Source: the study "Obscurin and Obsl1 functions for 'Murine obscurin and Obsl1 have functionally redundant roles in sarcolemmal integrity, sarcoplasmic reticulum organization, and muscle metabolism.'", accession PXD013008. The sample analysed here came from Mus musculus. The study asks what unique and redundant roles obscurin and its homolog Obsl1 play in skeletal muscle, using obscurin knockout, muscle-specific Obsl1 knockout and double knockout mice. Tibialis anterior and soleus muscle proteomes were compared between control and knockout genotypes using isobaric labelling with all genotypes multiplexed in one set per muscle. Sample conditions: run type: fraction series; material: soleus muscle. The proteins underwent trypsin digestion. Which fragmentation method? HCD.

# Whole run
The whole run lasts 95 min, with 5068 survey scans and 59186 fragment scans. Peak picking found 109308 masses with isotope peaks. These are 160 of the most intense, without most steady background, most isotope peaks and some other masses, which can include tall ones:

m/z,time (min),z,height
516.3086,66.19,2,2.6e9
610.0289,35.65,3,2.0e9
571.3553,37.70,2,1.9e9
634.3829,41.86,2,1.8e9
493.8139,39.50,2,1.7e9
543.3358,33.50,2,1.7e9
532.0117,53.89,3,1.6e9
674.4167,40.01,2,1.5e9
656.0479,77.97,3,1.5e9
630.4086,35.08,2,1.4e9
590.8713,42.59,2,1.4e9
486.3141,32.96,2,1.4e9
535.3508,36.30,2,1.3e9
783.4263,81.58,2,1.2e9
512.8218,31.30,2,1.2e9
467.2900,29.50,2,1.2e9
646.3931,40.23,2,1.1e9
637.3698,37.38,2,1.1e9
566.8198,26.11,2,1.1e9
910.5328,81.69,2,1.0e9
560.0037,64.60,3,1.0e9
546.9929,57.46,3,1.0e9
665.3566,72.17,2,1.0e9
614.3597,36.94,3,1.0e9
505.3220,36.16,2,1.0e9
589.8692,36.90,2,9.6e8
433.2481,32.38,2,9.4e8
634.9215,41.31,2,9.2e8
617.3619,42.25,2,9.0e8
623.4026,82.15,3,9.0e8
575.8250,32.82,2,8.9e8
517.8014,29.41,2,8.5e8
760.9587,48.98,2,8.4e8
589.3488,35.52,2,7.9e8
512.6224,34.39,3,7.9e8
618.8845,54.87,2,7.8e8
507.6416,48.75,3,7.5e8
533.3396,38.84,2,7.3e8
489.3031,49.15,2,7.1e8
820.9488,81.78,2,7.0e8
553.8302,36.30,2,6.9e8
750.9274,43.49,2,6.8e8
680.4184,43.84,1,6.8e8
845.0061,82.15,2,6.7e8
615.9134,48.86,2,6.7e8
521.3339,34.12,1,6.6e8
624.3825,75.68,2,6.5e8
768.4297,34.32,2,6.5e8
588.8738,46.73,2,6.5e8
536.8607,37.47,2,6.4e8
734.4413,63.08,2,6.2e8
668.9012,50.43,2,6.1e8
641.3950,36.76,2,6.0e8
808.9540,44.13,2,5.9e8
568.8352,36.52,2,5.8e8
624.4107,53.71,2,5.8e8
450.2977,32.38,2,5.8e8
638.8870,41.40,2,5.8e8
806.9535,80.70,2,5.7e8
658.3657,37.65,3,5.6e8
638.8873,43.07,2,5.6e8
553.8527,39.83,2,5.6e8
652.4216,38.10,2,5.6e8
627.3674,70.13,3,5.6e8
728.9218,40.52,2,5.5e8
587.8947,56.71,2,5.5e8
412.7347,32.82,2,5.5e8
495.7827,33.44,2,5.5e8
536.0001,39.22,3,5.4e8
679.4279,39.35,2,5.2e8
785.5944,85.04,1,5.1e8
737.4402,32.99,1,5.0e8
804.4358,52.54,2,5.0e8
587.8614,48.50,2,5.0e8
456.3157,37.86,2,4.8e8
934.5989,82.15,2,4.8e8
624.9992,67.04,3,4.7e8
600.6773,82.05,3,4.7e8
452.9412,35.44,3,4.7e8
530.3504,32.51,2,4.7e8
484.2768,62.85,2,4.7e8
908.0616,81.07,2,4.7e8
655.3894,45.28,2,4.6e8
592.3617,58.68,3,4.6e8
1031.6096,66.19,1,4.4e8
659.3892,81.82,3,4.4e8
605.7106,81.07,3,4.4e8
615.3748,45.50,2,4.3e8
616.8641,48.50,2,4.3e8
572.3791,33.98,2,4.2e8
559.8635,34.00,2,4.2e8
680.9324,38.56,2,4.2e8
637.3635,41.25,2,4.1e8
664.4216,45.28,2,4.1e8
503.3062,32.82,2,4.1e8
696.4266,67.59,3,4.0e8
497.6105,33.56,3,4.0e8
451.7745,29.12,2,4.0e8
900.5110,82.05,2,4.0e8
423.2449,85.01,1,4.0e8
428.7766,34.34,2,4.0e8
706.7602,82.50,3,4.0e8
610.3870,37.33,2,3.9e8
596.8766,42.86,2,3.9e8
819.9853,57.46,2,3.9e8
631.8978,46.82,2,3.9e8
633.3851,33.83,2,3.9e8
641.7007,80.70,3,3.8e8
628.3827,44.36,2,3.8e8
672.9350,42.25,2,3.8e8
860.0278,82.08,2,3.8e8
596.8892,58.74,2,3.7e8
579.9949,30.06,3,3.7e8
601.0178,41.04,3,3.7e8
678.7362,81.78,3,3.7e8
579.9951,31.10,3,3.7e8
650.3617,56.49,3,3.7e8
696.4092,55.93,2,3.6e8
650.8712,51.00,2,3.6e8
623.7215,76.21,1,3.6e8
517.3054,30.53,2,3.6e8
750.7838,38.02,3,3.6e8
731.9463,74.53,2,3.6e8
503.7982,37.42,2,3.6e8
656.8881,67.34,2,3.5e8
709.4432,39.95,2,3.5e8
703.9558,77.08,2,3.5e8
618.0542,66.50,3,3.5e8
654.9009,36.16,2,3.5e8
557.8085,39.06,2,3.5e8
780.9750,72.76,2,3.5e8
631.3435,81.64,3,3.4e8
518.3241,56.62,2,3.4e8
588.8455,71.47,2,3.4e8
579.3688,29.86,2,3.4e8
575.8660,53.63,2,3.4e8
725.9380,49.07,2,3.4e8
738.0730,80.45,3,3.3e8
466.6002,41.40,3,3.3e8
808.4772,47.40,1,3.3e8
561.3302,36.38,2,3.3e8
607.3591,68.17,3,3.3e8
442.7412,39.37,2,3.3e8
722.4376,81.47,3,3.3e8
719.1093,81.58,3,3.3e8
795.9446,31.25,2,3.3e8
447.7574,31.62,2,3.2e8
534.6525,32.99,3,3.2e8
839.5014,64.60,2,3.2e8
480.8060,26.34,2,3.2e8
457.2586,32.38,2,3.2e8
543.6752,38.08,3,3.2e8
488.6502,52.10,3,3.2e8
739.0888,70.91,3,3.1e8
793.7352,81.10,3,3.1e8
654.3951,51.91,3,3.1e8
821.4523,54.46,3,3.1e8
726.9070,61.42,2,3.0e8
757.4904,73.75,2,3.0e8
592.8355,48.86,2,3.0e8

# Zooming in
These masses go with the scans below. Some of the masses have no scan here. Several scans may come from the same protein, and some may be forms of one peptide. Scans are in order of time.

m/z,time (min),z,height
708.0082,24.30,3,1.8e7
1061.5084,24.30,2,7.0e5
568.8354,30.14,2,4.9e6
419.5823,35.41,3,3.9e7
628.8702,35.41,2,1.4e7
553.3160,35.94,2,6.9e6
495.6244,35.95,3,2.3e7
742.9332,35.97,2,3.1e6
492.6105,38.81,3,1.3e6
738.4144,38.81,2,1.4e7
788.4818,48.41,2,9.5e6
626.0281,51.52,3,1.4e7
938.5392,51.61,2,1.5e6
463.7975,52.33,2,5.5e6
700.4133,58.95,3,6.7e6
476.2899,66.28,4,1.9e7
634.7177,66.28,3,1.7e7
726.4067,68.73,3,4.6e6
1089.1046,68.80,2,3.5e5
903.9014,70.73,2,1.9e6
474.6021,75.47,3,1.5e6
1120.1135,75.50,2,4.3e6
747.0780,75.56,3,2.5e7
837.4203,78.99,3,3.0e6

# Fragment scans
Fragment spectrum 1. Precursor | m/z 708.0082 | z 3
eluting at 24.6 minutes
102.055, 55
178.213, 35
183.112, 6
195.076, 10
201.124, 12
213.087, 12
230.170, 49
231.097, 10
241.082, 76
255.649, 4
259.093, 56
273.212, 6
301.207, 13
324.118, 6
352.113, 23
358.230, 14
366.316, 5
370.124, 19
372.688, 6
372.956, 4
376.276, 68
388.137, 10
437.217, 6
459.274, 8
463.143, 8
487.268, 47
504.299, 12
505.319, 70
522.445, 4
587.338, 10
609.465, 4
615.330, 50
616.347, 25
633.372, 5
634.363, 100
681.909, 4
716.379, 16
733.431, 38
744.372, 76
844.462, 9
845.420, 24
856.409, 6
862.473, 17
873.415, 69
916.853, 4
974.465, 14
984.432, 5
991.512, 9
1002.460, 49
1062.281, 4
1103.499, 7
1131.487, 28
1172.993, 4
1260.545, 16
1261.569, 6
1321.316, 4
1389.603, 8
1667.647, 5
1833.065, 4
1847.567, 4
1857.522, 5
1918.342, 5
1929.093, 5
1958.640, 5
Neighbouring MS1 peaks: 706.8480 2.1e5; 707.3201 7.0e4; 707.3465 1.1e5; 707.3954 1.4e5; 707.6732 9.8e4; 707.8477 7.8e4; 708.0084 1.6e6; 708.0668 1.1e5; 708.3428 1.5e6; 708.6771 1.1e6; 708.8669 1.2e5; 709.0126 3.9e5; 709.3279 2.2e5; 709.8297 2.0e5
Possible sequences:
1. [TMT6plex]-AGEQEEEEEEVEEK[TMT6plex]: 0.99
Protein: Ryanodine receptor 1 (Ryr1, E9PZQ0)
Assigned peaks: imm(E) 102.055 | intact tag 230.170 | internal EE-CO 231.097 | internal EE-H2O 241.082 | internal EE 259.093 | a1 273.212 | b1 301.207 | b2 358.230 | internal EEE-H2O 370.124 | y1 376.276 | internal EEE 388.137 | a3 459.274 | b3 487.268 | y2 505.319 | a4 587.338 | b4 615.330 | y3-H2O 616.347 | y3 634.363 | a5 716.379 | y4 733.431 | b5 744.372 | y5-H2O 844.462 | a6 845.420 | y5 862.473 | b6 873.415 | a7 974.465 | y6 991.512 | b7 1002.460 | b9 1260.545

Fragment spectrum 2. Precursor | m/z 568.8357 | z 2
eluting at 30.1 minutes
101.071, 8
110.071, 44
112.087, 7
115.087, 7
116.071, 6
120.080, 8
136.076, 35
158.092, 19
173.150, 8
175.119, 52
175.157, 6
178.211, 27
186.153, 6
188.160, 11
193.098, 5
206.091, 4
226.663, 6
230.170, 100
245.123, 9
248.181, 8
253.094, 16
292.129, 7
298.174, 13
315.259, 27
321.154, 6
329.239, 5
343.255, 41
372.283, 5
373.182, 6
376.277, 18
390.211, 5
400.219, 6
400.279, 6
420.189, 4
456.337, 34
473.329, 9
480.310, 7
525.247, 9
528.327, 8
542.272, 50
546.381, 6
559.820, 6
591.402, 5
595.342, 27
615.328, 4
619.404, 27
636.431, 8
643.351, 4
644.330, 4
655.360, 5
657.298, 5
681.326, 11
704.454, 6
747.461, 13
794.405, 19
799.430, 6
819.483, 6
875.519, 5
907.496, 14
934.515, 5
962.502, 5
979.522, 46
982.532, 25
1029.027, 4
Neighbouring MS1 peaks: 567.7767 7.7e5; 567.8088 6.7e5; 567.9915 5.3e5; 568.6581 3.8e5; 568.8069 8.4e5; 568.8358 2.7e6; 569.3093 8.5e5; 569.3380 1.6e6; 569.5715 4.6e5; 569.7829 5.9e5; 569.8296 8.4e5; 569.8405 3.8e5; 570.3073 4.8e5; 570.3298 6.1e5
Possible sequences:
1. [TMT6plex]-LLYQQSR: 0.99
Protein: Ryanodine receptor 1 (Ryr1, E9PZQ0)
Assigned peaks: imm(Q) 101.071 | imm(R-NH3) 112.087 | imm(Y) 136.076 | y1-NH3 158.092 | y1 175.119 | intact tag 230.170 | y2-NH3 245.123 | a1 315.259 | b1 343.255 | y3-NH3 373.182 | y3 390.211 | internal YQQ 420.189 | b2 456.337 | precursor-H2O²⁺ 559.820 | a3 591.402 | b3 619.404 | y5 681.326 | b4 747.461 | y6 794.405 | b5 875.519
Another precursor seems to contribute: [TMT6plex]-LHDFGYR (2+), giving y4 542.272 | b3 595.342 | y5 657.298 | b5 799.430

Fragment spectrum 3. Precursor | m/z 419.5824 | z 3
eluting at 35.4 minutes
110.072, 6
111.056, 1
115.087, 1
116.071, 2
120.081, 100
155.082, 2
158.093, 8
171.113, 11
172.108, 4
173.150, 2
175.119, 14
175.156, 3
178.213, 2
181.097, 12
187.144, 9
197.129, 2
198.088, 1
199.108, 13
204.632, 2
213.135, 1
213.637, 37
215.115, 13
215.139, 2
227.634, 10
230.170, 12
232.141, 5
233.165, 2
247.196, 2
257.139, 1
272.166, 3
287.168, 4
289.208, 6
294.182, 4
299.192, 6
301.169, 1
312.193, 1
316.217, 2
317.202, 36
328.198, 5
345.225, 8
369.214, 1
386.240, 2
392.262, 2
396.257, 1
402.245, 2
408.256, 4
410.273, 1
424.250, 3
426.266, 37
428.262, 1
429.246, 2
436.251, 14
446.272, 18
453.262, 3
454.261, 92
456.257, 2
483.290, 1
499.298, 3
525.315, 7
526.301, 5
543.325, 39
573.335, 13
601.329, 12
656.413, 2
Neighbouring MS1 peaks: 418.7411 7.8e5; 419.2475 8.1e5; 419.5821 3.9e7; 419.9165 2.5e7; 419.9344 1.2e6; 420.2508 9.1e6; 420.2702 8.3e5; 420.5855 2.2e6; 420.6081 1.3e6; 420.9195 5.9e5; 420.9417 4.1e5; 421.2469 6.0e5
Possible sequences:
1. [TMT6plex]-SHFIPTIGR: 0.99
Protein: Ryanodine receptor 1 (Ryr1, E9PZQ0)
Assigned peaks: imm(H) 110.072 | imm(F) 120.081 | y1-NH3 158.093 | internal IG 171.113 | y1 175.119 | internal PT-H2O 181.097 | internal TI-CO 187.144 | internal TI-H2O 197.129 | internal PT 199.108 | y2-NH3 215.115 | internal TI 215.139 | b2²⁺ 227.634 | intact tag 230.170 | y2 232.141 | y5²⁺ 272.166 | a1 289.208 | internal IPT-H2O 294.182 | b3²⁺ 301.169 | internal IPT 312.193 | b1 317.202 | y3-NH3 328.198 | y3 345.225 | internal PTIG 369.214 | y7²⁺ 402.245 | a2 426.266 | y4-H2O 428.262 | y4-NH3 429.246 | b2-H2O 436.251 | y4 446.272 | b2 454.261 | y5-H2O 525.315 | y5-NH3 526.301 | y5 543.325 | a3 573.335 | b3 601.329 | y6 656.413

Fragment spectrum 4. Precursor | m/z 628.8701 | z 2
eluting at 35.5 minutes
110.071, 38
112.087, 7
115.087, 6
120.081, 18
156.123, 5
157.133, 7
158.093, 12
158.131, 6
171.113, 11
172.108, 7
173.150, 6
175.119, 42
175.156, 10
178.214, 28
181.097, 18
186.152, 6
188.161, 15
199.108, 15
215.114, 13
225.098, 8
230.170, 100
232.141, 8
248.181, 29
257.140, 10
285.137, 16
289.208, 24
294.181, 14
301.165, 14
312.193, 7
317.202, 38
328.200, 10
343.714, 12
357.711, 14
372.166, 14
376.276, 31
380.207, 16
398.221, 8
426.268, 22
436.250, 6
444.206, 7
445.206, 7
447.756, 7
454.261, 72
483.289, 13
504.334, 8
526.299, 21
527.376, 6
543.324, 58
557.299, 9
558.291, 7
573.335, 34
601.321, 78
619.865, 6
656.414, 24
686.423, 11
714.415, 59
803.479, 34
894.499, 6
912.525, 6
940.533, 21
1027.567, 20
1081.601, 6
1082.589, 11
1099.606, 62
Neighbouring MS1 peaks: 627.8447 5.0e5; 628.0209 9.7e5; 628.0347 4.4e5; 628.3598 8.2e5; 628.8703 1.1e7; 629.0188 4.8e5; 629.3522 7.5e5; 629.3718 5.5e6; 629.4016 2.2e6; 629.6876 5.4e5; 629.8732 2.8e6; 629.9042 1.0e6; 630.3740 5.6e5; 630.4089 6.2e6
Same neutral mass as scan 3, in a different charge state and at about the same time. Recurring here: that scan's b1, b2, y1, y2, y5 and y6.
Possible sequences:
1. [TMT6plex]-SHFIPTIGR: 0.99
Protein: Ryanodine receptor 1 (Ryr1, E9PZQ0)
Assigned peaks: imm(H) 110.071 | imm(R-NH3) 112.087 | imm(F) 120.081 | y1-NH3 158.093 | internal IG 171.113 | y1 175.119 | internal PT-H2O 181.097 | internal PT 199.108 | y2-NH3 215.114 | intact tag 230.170 | y2 232.141 | internal HF-CO 257.140 | internal HF 285.137 | a1 289.208 | internal IPT-H2O 294.181 | internal IPT 312.193 | b1 317.202 | y3-NH3 328.200 | b4²⁺ 357.711 | internal HFI 398.221 | a2 426.268 | b2-H2O 436.250 | b6-H2O²⁺ 447.756 | b2 454.261 | y5-NH3 526.299 | y5 543.324 | a3 573.335 | precursor-H2O²⁺ 619.865 | y6 656.414 | a4 686.423 | b4 714.415 | y7 803.479 | b6-H2O 894.499 | y8 940.533

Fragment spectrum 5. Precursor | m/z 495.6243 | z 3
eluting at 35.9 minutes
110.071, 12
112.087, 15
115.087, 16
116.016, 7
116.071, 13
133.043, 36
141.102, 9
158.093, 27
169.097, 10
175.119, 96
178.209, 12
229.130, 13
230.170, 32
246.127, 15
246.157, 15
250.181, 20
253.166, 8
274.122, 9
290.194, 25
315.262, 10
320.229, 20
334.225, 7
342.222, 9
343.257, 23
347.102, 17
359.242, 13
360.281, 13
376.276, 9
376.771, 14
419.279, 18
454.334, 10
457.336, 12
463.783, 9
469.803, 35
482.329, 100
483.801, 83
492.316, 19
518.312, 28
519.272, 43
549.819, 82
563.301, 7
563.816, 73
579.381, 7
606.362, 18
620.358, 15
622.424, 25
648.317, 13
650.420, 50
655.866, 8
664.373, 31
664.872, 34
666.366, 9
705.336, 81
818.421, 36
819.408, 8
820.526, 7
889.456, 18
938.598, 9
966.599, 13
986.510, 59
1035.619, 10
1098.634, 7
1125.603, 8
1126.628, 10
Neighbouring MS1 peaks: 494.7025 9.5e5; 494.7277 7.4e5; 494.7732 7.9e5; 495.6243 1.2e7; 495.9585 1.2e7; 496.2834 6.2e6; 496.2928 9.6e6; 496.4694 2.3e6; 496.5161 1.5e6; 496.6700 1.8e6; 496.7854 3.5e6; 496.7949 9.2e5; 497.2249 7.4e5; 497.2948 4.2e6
Possible sequences:
1. [TMT6plex]-LRPALGEC[Carbamidomethyl]LAR: 0.99
Protein: Ryanodine receptor 1 (Ryr1, E9PZQ0)
Assigned peaks: imm(R-NH3) 112.087 | imm(C(cam)) 133.043 | internal PA-CO 141.102 | y1-NH3 158.093 | internal PA 169.097 | y1 175.119 | y2-NH3 229.130 | intact tag 230.170 | internal C[Carbamidomethyl]L-CO 246.127 | y2 246.157 | b2²⁺ 250.181 | internal C[Carbamidomethyl]L 274.122 | b3-NH3²⁺ 290.194 | a1 315.262 | b4²⁺ 334.225 | b1 343.257 | internal GEC[Carbamidomethyl] 347.102 | y3 359.242 | b6²⁺ 419.279 | b2-NH3 482.329 | b7²⁺ 483.801 | y4 519.272 | y10-NH3²⁺ 563.301 | b8²⁺ 563.816 | b3-NH3 579.381 | b9²⁺ 620.358 | y5 648.317 | b4-NH3 650.420 | y6 705.336 | y7 818.421 | b6-NH3 820.526 | y8 889.456 | a7 938.598 | b7 966.599 | y9 986.510 | a8 1098.634 | b8 1126.628

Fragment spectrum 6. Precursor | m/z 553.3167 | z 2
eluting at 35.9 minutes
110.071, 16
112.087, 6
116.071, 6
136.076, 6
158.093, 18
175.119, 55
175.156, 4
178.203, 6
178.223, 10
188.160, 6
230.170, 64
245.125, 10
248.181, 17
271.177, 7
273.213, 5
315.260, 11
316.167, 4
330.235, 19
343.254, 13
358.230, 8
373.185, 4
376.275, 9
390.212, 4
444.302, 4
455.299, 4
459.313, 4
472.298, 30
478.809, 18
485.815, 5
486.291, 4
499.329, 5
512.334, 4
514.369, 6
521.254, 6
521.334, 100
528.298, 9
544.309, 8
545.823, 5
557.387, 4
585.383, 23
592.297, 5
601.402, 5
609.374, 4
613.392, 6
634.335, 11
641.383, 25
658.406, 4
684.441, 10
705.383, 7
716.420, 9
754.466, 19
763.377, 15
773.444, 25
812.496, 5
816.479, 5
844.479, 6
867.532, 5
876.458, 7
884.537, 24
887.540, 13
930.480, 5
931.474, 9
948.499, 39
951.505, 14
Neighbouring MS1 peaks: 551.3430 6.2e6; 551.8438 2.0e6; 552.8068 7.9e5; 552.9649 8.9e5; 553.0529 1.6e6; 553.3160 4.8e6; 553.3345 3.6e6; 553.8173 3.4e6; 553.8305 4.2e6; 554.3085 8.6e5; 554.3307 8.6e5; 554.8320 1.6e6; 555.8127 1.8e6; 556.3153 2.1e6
Possible sequences:
1. [TMT6plex]-IEIMGASR: 0.99
Protein: Ryanodine receptor 1 (Ryr1, E9PZQ0)
Assigned peaks: imm(R-NH3) 112.087 | y1-NH3 158.093 | y1 175.119 | intact tag 230.170 | y2-NH3 245.125 | a1 315.260 | y3-NH3 316.167 | b1 343.254 | y4-NH3 373.185 | y4 390.212 | a2 444.302 | b2 472.298 | y5 521.254 | precursor-H2O²⁺ 544.309 | a3 557.387 | b3 585.383 | y6 634.335 | b4 716.420 | y7 763.377 | b5 773.444 | b6 844.479
Another precursor seems to contribute: [TMT6plex]-QM[Oxidation]SLLLR (2+), giving y4 514.369 | b3 592.297 | y5 601.402 | b4 705.383

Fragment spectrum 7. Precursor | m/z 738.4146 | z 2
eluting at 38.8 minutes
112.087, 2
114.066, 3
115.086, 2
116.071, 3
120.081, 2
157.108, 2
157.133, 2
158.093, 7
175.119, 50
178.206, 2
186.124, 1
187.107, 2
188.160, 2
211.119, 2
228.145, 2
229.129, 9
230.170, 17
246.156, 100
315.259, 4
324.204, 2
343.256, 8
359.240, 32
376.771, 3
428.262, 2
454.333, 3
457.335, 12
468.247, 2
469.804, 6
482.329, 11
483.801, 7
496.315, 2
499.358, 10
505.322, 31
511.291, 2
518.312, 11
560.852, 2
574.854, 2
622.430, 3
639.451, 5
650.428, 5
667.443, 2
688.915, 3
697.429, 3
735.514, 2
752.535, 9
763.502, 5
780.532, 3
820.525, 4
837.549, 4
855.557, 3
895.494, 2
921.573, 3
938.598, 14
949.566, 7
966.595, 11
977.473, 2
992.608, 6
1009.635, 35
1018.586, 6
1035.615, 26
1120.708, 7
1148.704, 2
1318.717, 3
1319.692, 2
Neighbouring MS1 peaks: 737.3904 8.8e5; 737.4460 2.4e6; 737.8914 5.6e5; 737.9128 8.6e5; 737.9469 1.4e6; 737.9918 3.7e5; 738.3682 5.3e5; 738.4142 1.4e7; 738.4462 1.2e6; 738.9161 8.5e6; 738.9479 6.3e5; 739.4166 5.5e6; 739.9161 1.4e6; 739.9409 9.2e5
Against scan 5, this peptide measures about 9.04 Da lighter. Recurring here: that scan's b1, b7, b7²⁺, y1, y2 and y3. Moved by the same mass: scan 5's y9 to 977.473.
Possible sequences:
1. [TMT6plex]-LRPALGEC[Trioxidation]LAR: 0.90
Protein: Ryanodine receptor 1 (Ryr1, E9PZQ0)
Assigned peaks: imm(R-NH3) 112.087 | y1-H2O 157.108 | y1-NH3 158.093 | y1 175.119 | y2-H2O 228.145 | y2-NH3 229.129 | intact tag 230.170 | y2 246.156 | a1 315.259 | b1 343.256 | y3 359.240 | internal PALGE 468.247 | b2-NH3 482.329 | b7²⁺ 483.801 | b2 499.358 | a4 639.451 | b4 667.443 | a5 752.535 | b5-NH3 763.502 | b5 780.532 | b6-NH3 820.525 | b6 837.549 | a7 938.598 | b7-NH3 949.566 | b7 966.595 | y9 977.473

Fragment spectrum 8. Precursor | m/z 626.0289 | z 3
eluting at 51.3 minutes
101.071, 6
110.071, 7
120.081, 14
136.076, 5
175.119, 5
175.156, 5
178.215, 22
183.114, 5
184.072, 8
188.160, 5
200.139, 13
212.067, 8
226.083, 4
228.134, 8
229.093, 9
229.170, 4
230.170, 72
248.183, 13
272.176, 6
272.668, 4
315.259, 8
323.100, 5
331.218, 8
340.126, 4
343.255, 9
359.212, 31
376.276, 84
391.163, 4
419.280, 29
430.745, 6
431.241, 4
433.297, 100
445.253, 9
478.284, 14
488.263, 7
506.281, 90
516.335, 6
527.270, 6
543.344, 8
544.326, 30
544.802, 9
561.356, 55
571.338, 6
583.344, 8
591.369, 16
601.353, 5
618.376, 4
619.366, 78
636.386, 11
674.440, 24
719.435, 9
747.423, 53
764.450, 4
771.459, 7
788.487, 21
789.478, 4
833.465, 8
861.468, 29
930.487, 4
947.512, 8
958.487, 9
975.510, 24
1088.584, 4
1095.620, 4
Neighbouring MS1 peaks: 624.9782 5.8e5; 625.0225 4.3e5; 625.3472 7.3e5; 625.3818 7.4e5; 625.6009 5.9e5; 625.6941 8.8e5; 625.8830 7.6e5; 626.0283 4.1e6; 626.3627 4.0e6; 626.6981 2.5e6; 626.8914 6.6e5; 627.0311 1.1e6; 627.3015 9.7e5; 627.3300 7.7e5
Possible sequences:
1. [TMT6plex]-EFLQNNLNLQGK[TMT6plex]: 0.99
Protein: Ryanodine receptor 1 (Ryr1, E9PZQ0)
Assigned peaks: imm(Q) 101.071 | imm(F) 120.081 | internal NL-CO 200.139 | internal NL 228.134 | internal NN 229.093 | intact tag 230.170 | y3-NH3²⁺ 272.668 | a1 331.218 | b1 359.212 | y1 376.276 | y2 433.297 | a2 478.284 | b2 506.281 | y3-H2O 543.344 | y3-NH3 544.326 | y3 561.356 | a3 591.369 | b3-H2O 601.353 | b3 619.366 | y4 674.440 | b4 747.423 | y5-NH3 771.459 | y5 788.487 | b5 861.468 | a6 947.512 | b6-NH3 958.487 | b6 975.510

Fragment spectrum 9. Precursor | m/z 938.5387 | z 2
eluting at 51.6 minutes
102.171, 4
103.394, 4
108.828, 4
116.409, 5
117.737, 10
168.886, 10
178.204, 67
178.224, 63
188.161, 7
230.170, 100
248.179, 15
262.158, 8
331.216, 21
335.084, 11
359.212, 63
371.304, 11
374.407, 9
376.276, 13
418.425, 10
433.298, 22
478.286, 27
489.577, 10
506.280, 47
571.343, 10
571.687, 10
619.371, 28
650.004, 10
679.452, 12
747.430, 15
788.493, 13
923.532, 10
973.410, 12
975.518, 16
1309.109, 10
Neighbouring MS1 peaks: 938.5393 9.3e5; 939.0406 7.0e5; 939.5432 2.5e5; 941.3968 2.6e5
The same neutral mass as scan 8, at another charge and at about the same time. The peaks in common include that scan's b1, b2, b3, b4, b6, y1, y2 and y5.
Possible sequences:
1. [TMT6plex]-EFLQNNLNLQGK[TMT6plex]: 0.99
Protein: Ryanodine receptor 1 (Ryr1, E9PZQ0)
Assigned peaks: intact tag 230.170 | a1 331.216 | b1 359.212 | y1 376.276 | y2 433.298 | a2 478.286 | b2 506.280 | b3 619.371 | b4 747.430 | y5 788.493 | b6 975.518

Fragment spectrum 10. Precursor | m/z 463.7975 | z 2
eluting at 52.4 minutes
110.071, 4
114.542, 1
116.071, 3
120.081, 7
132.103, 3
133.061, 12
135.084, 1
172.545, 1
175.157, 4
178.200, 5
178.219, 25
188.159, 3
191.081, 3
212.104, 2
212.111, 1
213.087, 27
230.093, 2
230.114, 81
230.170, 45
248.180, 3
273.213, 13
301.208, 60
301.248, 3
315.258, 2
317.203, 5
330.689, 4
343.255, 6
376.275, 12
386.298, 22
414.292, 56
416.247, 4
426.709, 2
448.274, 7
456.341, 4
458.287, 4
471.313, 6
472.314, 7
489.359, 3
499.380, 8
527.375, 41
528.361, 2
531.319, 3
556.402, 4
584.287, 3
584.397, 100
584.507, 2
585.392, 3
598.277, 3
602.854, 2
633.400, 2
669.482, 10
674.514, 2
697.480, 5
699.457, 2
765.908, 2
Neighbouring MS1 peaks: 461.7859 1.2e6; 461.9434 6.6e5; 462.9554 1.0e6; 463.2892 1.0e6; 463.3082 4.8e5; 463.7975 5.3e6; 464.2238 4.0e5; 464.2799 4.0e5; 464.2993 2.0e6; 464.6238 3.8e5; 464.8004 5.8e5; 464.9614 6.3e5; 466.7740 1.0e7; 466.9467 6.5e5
Possible sequences:
1. [TMT6plex]-AILGLPN: 0.98
Protein: Ryanodine receptor 1 (Ryr1, E9PZQ0) (or a close relative)
Assigned peaks: y1 133.061 | y2-H2O 212.104 | y2-NH3 213.087 | y2 230.114 | intact tag 230.170 | a1 273.213 | b1 301.208 | a2 386.298 | b2 414.292 | a3 499.380 | b3 527.375 | a4 556.402 | b4 584.397 | a5 669.482 | b5 697.480

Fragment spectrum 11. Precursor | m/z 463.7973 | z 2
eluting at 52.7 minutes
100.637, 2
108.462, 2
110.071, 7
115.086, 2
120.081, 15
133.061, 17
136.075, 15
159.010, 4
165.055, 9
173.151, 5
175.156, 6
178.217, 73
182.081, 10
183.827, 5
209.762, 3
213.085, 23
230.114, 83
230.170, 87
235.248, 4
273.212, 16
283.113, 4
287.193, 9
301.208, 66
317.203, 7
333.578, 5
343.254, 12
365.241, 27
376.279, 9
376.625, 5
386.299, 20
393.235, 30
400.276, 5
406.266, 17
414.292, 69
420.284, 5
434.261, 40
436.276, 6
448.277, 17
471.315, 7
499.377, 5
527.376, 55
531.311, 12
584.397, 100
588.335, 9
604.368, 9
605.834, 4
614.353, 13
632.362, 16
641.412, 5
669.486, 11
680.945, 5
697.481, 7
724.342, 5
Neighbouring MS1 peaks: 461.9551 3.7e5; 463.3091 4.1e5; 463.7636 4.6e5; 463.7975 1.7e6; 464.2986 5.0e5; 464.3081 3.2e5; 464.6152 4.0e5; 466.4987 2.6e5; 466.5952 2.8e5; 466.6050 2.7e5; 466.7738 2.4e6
Same precursor as scan 10 and at about the same time. Recurring here: that scan's b1, b2, b3, b4, b5, y1 and y2.
Possible sequences:
1. [TMT6plex]-AILGLPN: 0.98
Protein: Ryanodine receptor 1 (Ryr1, E9PZQ0) (or a close relative)
Assigned peaks: y1 133.061 | y2-NH3 213.085 | y2 230.114 | intact tag 230.170 | a1 273.212 | b1 301.208 | a2 386.299 | b2 414.292 | a3 499.377 | b3 527.376 | b4 584.397 | a5 669.486 | b5 697.481

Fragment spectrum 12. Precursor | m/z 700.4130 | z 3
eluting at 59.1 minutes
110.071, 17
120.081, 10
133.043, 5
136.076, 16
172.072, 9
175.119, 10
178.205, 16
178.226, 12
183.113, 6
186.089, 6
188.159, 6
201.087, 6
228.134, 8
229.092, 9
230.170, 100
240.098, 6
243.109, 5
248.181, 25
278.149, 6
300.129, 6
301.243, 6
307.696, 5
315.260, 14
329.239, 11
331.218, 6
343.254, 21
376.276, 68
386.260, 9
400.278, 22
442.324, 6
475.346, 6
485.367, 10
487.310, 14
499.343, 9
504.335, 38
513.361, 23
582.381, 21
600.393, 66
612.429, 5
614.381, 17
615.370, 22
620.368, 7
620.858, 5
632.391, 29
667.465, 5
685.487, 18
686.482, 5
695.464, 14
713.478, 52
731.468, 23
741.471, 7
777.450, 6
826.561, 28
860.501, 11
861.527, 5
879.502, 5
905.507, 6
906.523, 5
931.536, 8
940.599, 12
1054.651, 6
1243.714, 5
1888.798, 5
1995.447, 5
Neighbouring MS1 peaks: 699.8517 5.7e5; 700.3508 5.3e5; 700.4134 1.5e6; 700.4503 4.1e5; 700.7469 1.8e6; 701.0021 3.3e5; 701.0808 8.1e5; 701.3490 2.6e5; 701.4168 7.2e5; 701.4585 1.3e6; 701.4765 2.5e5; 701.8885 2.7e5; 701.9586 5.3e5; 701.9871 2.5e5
Possible sequences:
1. [TMT6plex]-LGISILNGGNAEVQQK[TMT6plex]: 0.99
Protein: Ryanodine receptor 1 (Ryr1, E9PZQ0)
Assigned peaks: internal NG 172.072 | internal NA 186.089 | internal AE 201.087 | internal LN 228.134 | internal NGG 229.092 | intact tag 230.170 | internal GNA 243.109 | internal GGNA 300.129 | a1 315.260 | b1 343.254 | y1 376.276 | b2 400.278 | a3 485.367 | y2-NH3 487.310 | y2 504.335 | b3 513.361 | b4-H2O 582.381 | b4 600.393 | y3-H2O 614.381 | y3-NH3 615.370 | y3 632.391 | b5-H2O 695.464 | b5 713.478 | y4 731.468 | b6 826.561 | y5 860.501 | y6 931.536 | b7 940.599 | b9 1054.651

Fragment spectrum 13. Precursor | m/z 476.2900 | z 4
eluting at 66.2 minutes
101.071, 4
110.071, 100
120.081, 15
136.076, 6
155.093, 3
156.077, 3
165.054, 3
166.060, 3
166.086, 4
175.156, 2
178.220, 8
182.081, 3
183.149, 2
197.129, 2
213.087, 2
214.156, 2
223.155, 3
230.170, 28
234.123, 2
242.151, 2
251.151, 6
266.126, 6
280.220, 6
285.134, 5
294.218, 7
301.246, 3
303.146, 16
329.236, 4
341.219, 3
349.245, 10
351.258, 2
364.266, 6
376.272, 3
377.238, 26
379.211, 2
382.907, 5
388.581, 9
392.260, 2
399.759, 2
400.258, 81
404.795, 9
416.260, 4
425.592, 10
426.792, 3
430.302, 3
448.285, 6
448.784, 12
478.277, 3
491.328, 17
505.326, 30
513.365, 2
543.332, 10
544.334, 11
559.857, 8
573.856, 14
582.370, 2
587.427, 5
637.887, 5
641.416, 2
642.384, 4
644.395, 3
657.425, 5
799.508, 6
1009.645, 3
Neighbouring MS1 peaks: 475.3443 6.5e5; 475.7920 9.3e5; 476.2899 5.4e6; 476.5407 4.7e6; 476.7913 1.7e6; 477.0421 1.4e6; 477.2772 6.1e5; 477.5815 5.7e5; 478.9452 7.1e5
Possible sequences:
1. [TMT6plex]-K[TMT6plex]PDPLHQLVLHF: 0.99
Protein: Ryanodine receptor 1 (Ryr1, E9PZQ0)
Assigned peaks: imm(Q) 101.071 | imm(H) 110.071 | imm(F) 120.081 | y1 166.086 | internal PD 213.087 | internal QL-CO 214.156 | internal LH-CO 223.155 | intact tag 230.170 | internal QL 242.151 | internal LH 251.151 | internal HQ 266.126 | y2-H2O 285.134 | b1²⁺ 294.218 | y2 303.146 | internal QLV 341.219 | internal LHQ 379.211 | b6³⁺ 382.907 | b3²⁺ 400.258 | b7³⁺ 425.592 | b4²⁺ 448.784 | internal HQLV 478.277 | b5²⁺ 505.326 | b6²⁺ 573.856 | b1 587.427 | b7²⁺ 637.887 | b3 799.508 | b5 1009.645

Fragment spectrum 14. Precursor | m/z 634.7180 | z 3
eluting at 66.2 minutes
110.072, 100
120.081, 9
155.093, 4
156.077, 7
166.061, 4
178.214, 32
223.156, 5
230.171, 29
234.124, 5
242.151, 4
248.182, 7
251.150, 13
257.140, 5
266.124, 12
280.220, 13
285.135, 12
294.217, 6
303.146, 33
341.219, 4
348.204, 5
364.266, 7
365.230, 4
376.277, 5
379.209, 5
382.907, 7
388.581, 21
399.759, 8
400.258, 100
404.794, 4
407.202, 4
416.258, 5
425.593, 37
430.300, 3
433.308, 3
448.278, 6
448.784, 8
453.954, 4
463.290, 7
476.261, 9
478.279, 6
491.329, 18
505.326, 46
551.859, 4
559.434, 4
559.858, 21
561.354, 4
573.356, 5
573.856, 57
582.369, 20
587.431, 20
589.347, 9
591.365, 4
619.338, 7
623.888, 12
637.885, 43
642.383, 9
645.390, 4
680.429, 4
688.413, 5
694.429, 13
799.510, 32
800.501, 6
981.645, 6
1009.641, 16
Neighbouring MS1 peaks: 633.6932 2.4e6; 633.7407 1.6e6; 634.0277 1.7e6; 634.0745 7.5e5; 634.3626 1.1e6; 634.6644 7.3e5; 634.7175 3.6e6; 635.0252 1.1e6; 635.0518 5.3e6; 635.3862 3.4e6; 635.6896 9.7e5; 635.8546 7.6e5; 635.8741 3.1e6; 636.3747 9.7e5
The same neutral mass as scan 13, in a different charge state and at about the same time. Recurring here: scan 13's b3, b3²⁺, b4²⁺, b5, b5²⁺, b6²⁺, b7²⁺ and y2.
Possible sequences:
1. [TMT6plex]-K[TMT6plex]PDPLHQLVLHF: 0.99
Protein: Ryanodine receptor 1 (Ryr1, E9PZQ0)
Assigned peaks: imm(H) 110.072 | imm(F) 120.081 | internal LH-CO 223.156 | intact tag 230.171 | internal QL 242.151 | internal LH 251.150 | internal HQ 266.124 | y2-H2O 285.135 | b1²⁺ 294.217 | y2 303.146 | internal QLV 341.219 | internal PLH 348.204 | internal LHQ 379.209 | b3²⁺ 400.258 | b4²⁺ 448.784 | internal PLHQ 476.261 | internal HQLV 478.279 | b5²⁺ 505.326 | a1 559.434 | b6²⁺ 573.856 | b1 587.431 | internal PLHQL 589.347 | b7²⁺ 637.885 | internal PLHQLV 688.413 | b8²⁺ 694.429 | b3 799.510 | b10²⁺ 800.501 | a5 981.645 | b5 1009.641

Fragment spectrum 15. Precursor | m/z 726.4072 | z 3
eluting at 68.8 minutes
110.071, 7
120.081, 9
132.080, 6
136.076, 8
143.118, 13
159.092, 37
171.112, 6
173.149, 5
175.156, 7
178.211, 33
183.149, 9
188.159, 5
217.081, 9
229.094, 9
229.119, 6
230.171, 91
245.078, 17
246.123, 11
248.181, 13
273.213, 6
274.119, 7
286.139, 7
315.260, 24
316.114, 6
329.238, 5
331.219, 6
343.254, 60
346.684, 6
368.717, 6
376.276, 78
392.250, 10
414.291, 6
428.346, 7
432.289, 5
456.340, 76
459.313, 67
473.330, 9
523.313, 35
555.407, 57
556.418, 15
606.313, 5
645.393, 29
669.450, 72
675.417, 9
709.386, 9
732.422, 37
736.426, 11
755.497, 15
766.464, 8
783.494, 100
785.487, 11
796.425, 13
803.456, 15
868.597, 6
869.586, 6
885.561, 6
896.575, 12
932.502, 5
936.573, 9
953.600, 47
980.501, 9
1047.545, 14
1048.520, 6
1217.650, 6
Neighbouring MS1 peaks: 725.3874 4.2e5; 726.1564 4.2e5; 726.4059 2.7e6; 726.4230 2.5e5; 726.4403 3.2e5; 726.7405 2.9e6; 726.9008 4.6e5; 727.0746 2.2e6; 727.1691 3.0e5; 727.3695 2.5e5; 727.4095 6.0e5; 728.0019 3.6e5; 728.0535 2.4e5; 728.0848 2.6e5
Possible sequences:
1. [TMT6plex]-IIVNNLGIDEASWM[Oxidation]K[TMT6plex]: 0.99
Protein: Ryanodine receptor 1 (Ryr1, E9PZQ0)
Assigned peaks: internal LG-CO 143.118 | imm(W) 159.092 | internal LG 171.112 | internal DE-CO 217.081 | internal NN 229.094 | internal ID 229.119 | intact tag 230.171 | internal DE 245.078 | internal SW-CO 246.123 | internal SW 274.119 | internal GID 286.139 | a1 315.260 | internal DEA 316.114 | b1 343.254 | y3-NH3²⁺ 346.684 | y1 376.276 | a2 428.346 | b2 456.340 | y2-CH4SO 459.313 | y2 523.313 | b3 555.407 | y3-CH4SO 645.393 | b4 669.450 | y3 709.386 | y4-CH4SO 732.422 | a5 755.497 | b5-NH3 766.464 | b5 783.494 | y4 796.425 | b6 896.575 | y6-CH4SO 932.502 | b7-NH3 936.573 | b7 953.600

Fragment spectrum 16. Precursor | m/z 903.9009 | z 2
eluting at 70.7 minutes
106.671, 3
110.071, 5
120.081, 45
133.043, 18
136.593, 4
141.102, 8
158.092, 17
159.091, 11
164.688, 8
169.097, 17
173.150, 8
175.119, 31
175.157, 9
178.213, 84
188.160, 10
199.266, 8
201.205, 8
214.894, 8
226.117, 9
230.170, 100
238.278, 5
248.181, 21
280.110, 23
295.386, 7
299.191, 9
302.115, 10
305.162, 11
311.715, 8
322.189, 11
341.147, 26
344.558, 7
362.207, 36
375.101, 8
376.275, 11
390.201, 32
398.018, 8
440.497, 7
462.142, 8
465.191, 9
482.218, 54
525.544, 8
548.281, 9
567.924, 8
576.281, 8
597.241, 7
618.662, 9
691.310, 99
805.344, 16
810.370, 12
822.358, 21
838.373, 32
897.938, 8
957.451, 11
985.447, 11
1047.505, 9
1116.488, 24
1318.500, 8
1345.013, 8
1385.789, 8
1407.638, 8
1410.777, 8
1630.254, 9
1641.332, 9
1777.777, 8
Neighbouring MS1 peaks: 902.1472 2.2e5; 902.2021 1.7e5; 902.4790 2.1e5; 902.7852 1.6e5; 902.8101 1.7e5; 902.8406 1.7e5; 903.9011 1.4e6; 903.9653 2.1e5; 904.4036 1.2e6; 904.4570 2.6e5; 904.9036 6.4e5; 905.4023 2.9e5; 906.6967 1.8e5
Possible sequences:
1. [TMT6plex]-C[Carbamidomethyl]WDFFPAGDC[Carbamidomethyl]FR: 0.99
Protein: Ryanodine receptor 1 (Ryr1, E9PZQ0) (or a close relative)
Assigned peaks: imm(F) 120.081 | imm(C(cam)) 133.043 | internal PA-CO 141.102 | y1-NH3 158.092 | imm(W) 159.091 | internal PA 169.097 | y1 175.119 | internal PAG 226.117 | intact tag 230.170 | internal WD 302.115 | y2-NH3 305.162 | y2 322.189 | internal PAGD 341.147 | a1 362.207 | b1 390.201 | y3-NH3 465.191 | y3 482.218 | a2 548.281 | b2 576.281 | y4 597.241 | b3 691.310 | y7 822.358 | b4 838.373 | a5 957.451 | b5 985.447 | y9 1116.488

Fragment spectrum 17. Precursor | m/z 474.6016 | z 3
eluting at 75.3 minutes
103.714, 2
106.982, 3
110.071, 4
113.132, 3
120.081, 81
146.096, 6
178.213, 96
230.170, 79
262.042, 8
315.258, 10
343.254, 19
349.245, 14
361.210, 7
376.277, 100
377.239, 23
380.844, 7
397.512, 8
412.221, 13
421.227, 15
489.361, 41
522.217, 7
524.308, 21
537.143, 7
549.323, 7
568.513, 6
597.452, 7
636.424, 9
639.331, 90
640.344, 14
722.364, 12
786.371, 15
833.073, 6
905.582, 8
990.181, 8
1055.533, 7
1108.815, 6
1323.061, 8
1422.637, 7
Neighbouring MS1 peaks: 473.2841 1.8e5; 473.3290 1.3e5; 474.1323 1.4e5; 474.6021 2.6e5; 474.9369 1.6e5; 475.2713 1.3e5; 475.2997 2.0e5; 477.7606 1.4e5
Possible sequences:
1. [TMT6plex]-FFDM[Oxidation]FLK[TMT6plex]: 0.99
Protein: Ryanodine receptor 1 (Ryr1, E9PZQ0) (or a close relative)
Assigned peaks: imm(F) 120.081 | intact tag 230.170 | a1 349.245 | y1 376.277 | b1 377.239 | y2 489.361 | b2 524.308 | y3 636.424 | b3 639.331 | b4 786.371

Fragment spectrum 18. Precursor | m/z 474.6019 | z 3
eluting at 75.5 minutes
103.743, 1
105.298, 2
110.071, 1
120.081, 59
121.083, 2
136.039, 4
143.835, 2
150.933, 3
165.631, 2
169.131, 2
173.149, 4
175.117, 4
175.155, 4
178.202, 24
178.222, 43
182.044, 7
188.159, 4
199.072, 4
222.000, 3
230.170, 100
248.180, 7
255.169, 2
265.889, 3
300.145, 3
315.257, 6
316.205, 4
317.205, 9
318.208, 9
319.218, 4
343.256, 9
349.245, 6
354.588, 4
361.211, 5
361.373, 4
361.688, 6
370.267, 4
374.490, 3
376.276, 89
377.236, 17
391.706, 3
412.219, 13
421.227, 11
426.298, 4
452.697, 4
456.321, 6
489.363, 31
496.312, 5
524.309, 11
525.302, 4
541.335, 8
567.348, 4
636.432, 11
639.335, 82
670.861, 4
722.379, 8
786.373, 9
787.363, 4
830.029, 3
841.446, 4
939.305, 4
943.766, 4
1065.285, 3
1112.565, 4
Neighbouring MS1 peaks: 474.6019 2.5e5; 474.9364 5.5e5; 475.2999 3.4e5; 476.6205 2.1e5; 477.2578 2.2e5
Same precursor as scan 17 and at about the same time. Recurring here: that scan's b1, b2, b3, b4, y1, y2 and y3.
Possible sequences:
1. [TMT6plex]-FFDM[Oxidation]FLK[TMT6plex]: 0.99
Protein: Ryanodine receptor 1 (Ryr1, E9PZQ0) (or a close relative)
Assigned peaks: imm(F) 120.081 | imm(F) M+1 121.083 | intact tag 230.170 | a1 349.245 | y1 376.276 | b1 377.236 | y2 489.363 | a2 496.312 | b2 524.309 | y3 636.432 | b3 639.335 | b4 786.373

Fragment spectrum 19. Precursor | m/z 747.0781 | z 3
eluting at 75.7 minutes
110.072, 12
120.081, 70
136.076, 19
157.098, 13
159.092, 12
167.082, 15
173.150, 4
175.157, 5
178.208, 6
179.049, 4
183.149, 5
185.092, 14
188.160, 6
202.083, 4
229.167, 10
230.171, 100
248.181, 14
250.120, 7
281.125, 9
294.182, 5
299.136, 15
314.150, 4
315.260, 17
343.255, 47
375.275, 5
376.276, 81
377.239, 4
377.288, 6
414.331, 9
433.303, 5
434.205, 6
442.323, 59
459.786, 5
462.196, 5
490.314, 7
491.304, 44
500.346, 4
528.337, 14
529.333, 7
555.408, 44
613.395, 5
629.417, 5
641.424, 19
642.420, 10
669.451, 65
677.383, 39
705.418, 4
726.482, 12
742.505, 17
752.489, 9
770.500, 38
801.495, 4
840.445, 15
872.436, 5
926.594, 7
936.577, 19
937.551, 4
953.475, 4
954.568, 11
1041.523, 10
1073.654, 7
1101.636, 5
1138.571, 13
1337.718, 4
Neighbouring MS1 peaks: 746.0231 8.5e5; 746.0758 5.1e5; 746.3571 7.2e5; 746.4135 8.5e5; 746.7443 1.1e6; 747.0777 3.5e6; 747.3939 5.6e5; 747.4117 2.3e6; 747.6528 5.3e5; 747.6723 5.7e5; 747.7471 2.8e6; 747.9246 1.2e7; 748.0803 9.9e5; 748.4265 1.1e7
Possible sequences:
1. [TMT6plex]-LVLNTPSFPSNYWDK[TMT6plex]: 0.99
Protein: Ryanodine receptor 1 (Ryr1, E9PZQ0)
Assigned peaks: imm(F) 120.081 | imm(Y) 136.076 | internal PS-CO 157.098 | imm(W) 159.092 | internal PS-H2O 167.082 | internal PS 185.092 | internal SN 202.083 | intact tag 230.171 | internal PSN-H2O 281.125 | internal PSN 299.136 | a1 315.260 | b1 343.255 | y1 376.276 | a2 414.331 | b2 442.323 | internal PSNY 462.196 | y2 491.304 | b3 555.408 | b4 669.451 | y3 677.383 | a5 742.505 | b5-H2O 752.489 | b5 770.500 | y4 840.445 | b7-H2O 936.577 | b7-NH3 937.551 | y6 1041.523 | y7 1138.571

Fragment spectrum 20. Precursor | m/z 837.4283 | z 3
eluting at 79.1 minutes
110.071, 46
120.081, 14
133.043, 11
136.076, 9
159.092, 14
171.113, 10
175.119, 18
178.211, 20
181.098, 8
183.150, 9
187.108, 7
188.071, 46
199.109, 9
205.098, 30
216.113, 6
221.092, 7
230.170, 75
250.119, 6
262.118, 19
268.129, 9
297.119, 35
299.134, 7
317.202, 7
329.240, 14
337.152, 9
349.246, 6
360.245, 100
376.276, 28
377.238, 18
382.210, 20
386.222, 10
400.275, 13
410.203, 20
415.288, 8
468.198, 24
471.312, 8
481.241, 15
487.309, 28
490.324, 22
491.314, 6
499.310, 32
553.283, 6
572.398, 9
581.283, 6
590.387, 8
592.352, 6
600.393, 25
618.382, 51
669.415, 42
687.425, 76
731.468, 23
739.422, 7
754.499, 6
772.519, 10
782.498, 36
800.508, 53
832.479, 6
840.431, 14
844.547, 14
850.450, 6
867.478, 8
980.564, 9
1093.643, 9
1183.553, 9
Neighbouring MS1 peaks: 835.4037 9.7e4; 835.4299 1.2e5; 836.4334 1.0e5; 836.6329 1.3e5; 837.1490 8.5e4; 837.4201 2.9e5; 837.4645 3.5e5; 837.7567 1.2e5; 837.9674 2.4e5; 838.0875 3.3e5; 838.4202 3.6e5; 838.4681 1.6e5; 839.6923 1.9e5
Possible sequences:
1. [TMT6plex]-FLQLLC[Carbamidomethyl]EGHNNDFQNYLR: 0.65
Protein: Ryanodine receptor 1 (Ryr1, E9PZQ0), if the peptide is right
Assigned peaks: imm(H) 110.071 | imm(F) 120.081 | imm(C(cam)) 133.043 | imm(Y) 136.076 | y1 175.119 | intact tag 230.170 | a1 349.246 | b1 377.238 | b2 490.324 | a3 590.387 | b3 618.382 | b4 731.468 | y6 840.431 | b5 844.547 | y9 1183.553

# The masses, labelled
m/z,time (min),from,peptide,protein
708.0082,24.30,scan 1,[TMT6plex]-AGEQEEEEEEVEEK[TMT6plex],Ryr1
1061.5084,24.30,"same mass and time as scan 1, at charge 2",[TMT6plex]-AGEQEEEEEEVEEK[TMT6plex],Ryr1
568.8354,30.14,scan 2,[TMT6plex]-LLYQQSR,Ryr1
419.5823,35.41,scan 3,[TMT6plex]-SHFIPTIGR,Ryr1
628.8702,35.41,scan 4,[TMT6plex]-SHFIPTIGR,Ryr1
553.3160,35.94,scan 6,[TMT6plex]-IEIMGASR,Ryr1
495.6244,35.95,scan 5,[TMT6plex]-LRPALGEC[Carbamidomethyl]LAR,Ryr1
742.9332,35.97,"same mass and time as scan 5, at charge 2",[TMT6plex]-LRPALGEC[Carbamidomethyl]LAR,Ryr1
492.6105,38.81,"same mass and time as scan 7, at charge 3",[TMT6plex]-LRPALGEC[Trioxidation]LAR,Ryr1
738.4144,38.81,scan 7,[TMT6plex]-LRPALGEC[Trioxidation]LAR,Ryr1
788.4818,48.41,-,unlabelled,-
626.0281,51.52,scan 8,[TMT6plex]-EFLQNNLNLQGK[TMT6plex],Ryr1
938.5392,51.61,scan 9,[TMT6plex]-EFLQNNLNLQGK[TMT6plex],Ryr1
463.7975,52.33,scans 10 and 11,[TMT6plex]-AILGLPN,Ryr1 (or a close relative)
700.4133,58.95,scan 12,[TMT6plex]-LGISILNGGNAEVQQK[TMT6plex],Ryr1
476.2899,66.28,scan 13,[TMT6plex]-K[TMT6plex]PDPLHQLVLHF,Ryr1
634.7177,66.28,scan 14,[TMT6plex]-K[TMT6plex]PDPLHQLVLHF,Ryr1
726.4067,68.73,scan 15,[TMT6plex]-IIVNNLGIDEASWM[Oxidation]K[TMT6plex],Ryr1
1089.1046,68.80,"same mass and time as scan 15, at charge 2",[TMT6plex]-IIVNNLGIDEASWM[Oxidation]K[TMT6plex],Ryr1
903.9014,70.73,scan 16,[TMT6plex]-C[Carbamidomethyl]WDFFPAGDC[Carbamidomethyl]FR,Ryr1 (or a close relative)
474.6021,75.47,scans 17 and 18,[TMT6plex]-FFDM[Oxidation]FLK[TMT6plex],Ryr1 (or a close relative)
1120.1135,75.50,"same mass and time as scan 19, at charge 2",[TMT6plex]-LVLNTPSFPSNYWDK[TMT6plex],Ryr1
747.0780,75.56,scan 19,[TMT6plex]-LVLNTPSFPSNYWDK[TMT6plex],Ryr1
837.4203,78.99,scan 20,[TMT6plex]-FLQLLC[Carbamidomethyl]EGHNNDFQNYLR (uncertain),"Ryr1, if the peptide is right"

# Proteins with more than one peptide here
- Scans 1, 2, 3, 4, 5, 6, 7, 8, 9, 10, 11, 12, 13, 14, 15, 16, 17, 18 and 19: 13 peptides of Ryanodine receptor 1 (Ryr1, E9PZQ0). These scans cover residues 3187-3197, 3229-3235, 3323-3337, 3357-3365, 3552-3563, 3681-3706, 3766-3772, 3803-3818, 4064-4070, 4184-4191, 4702-4716 and 5016-5027 of its 5035 residues. 3 of the peptides could also come from a close relative. Scan 20 may belong here too.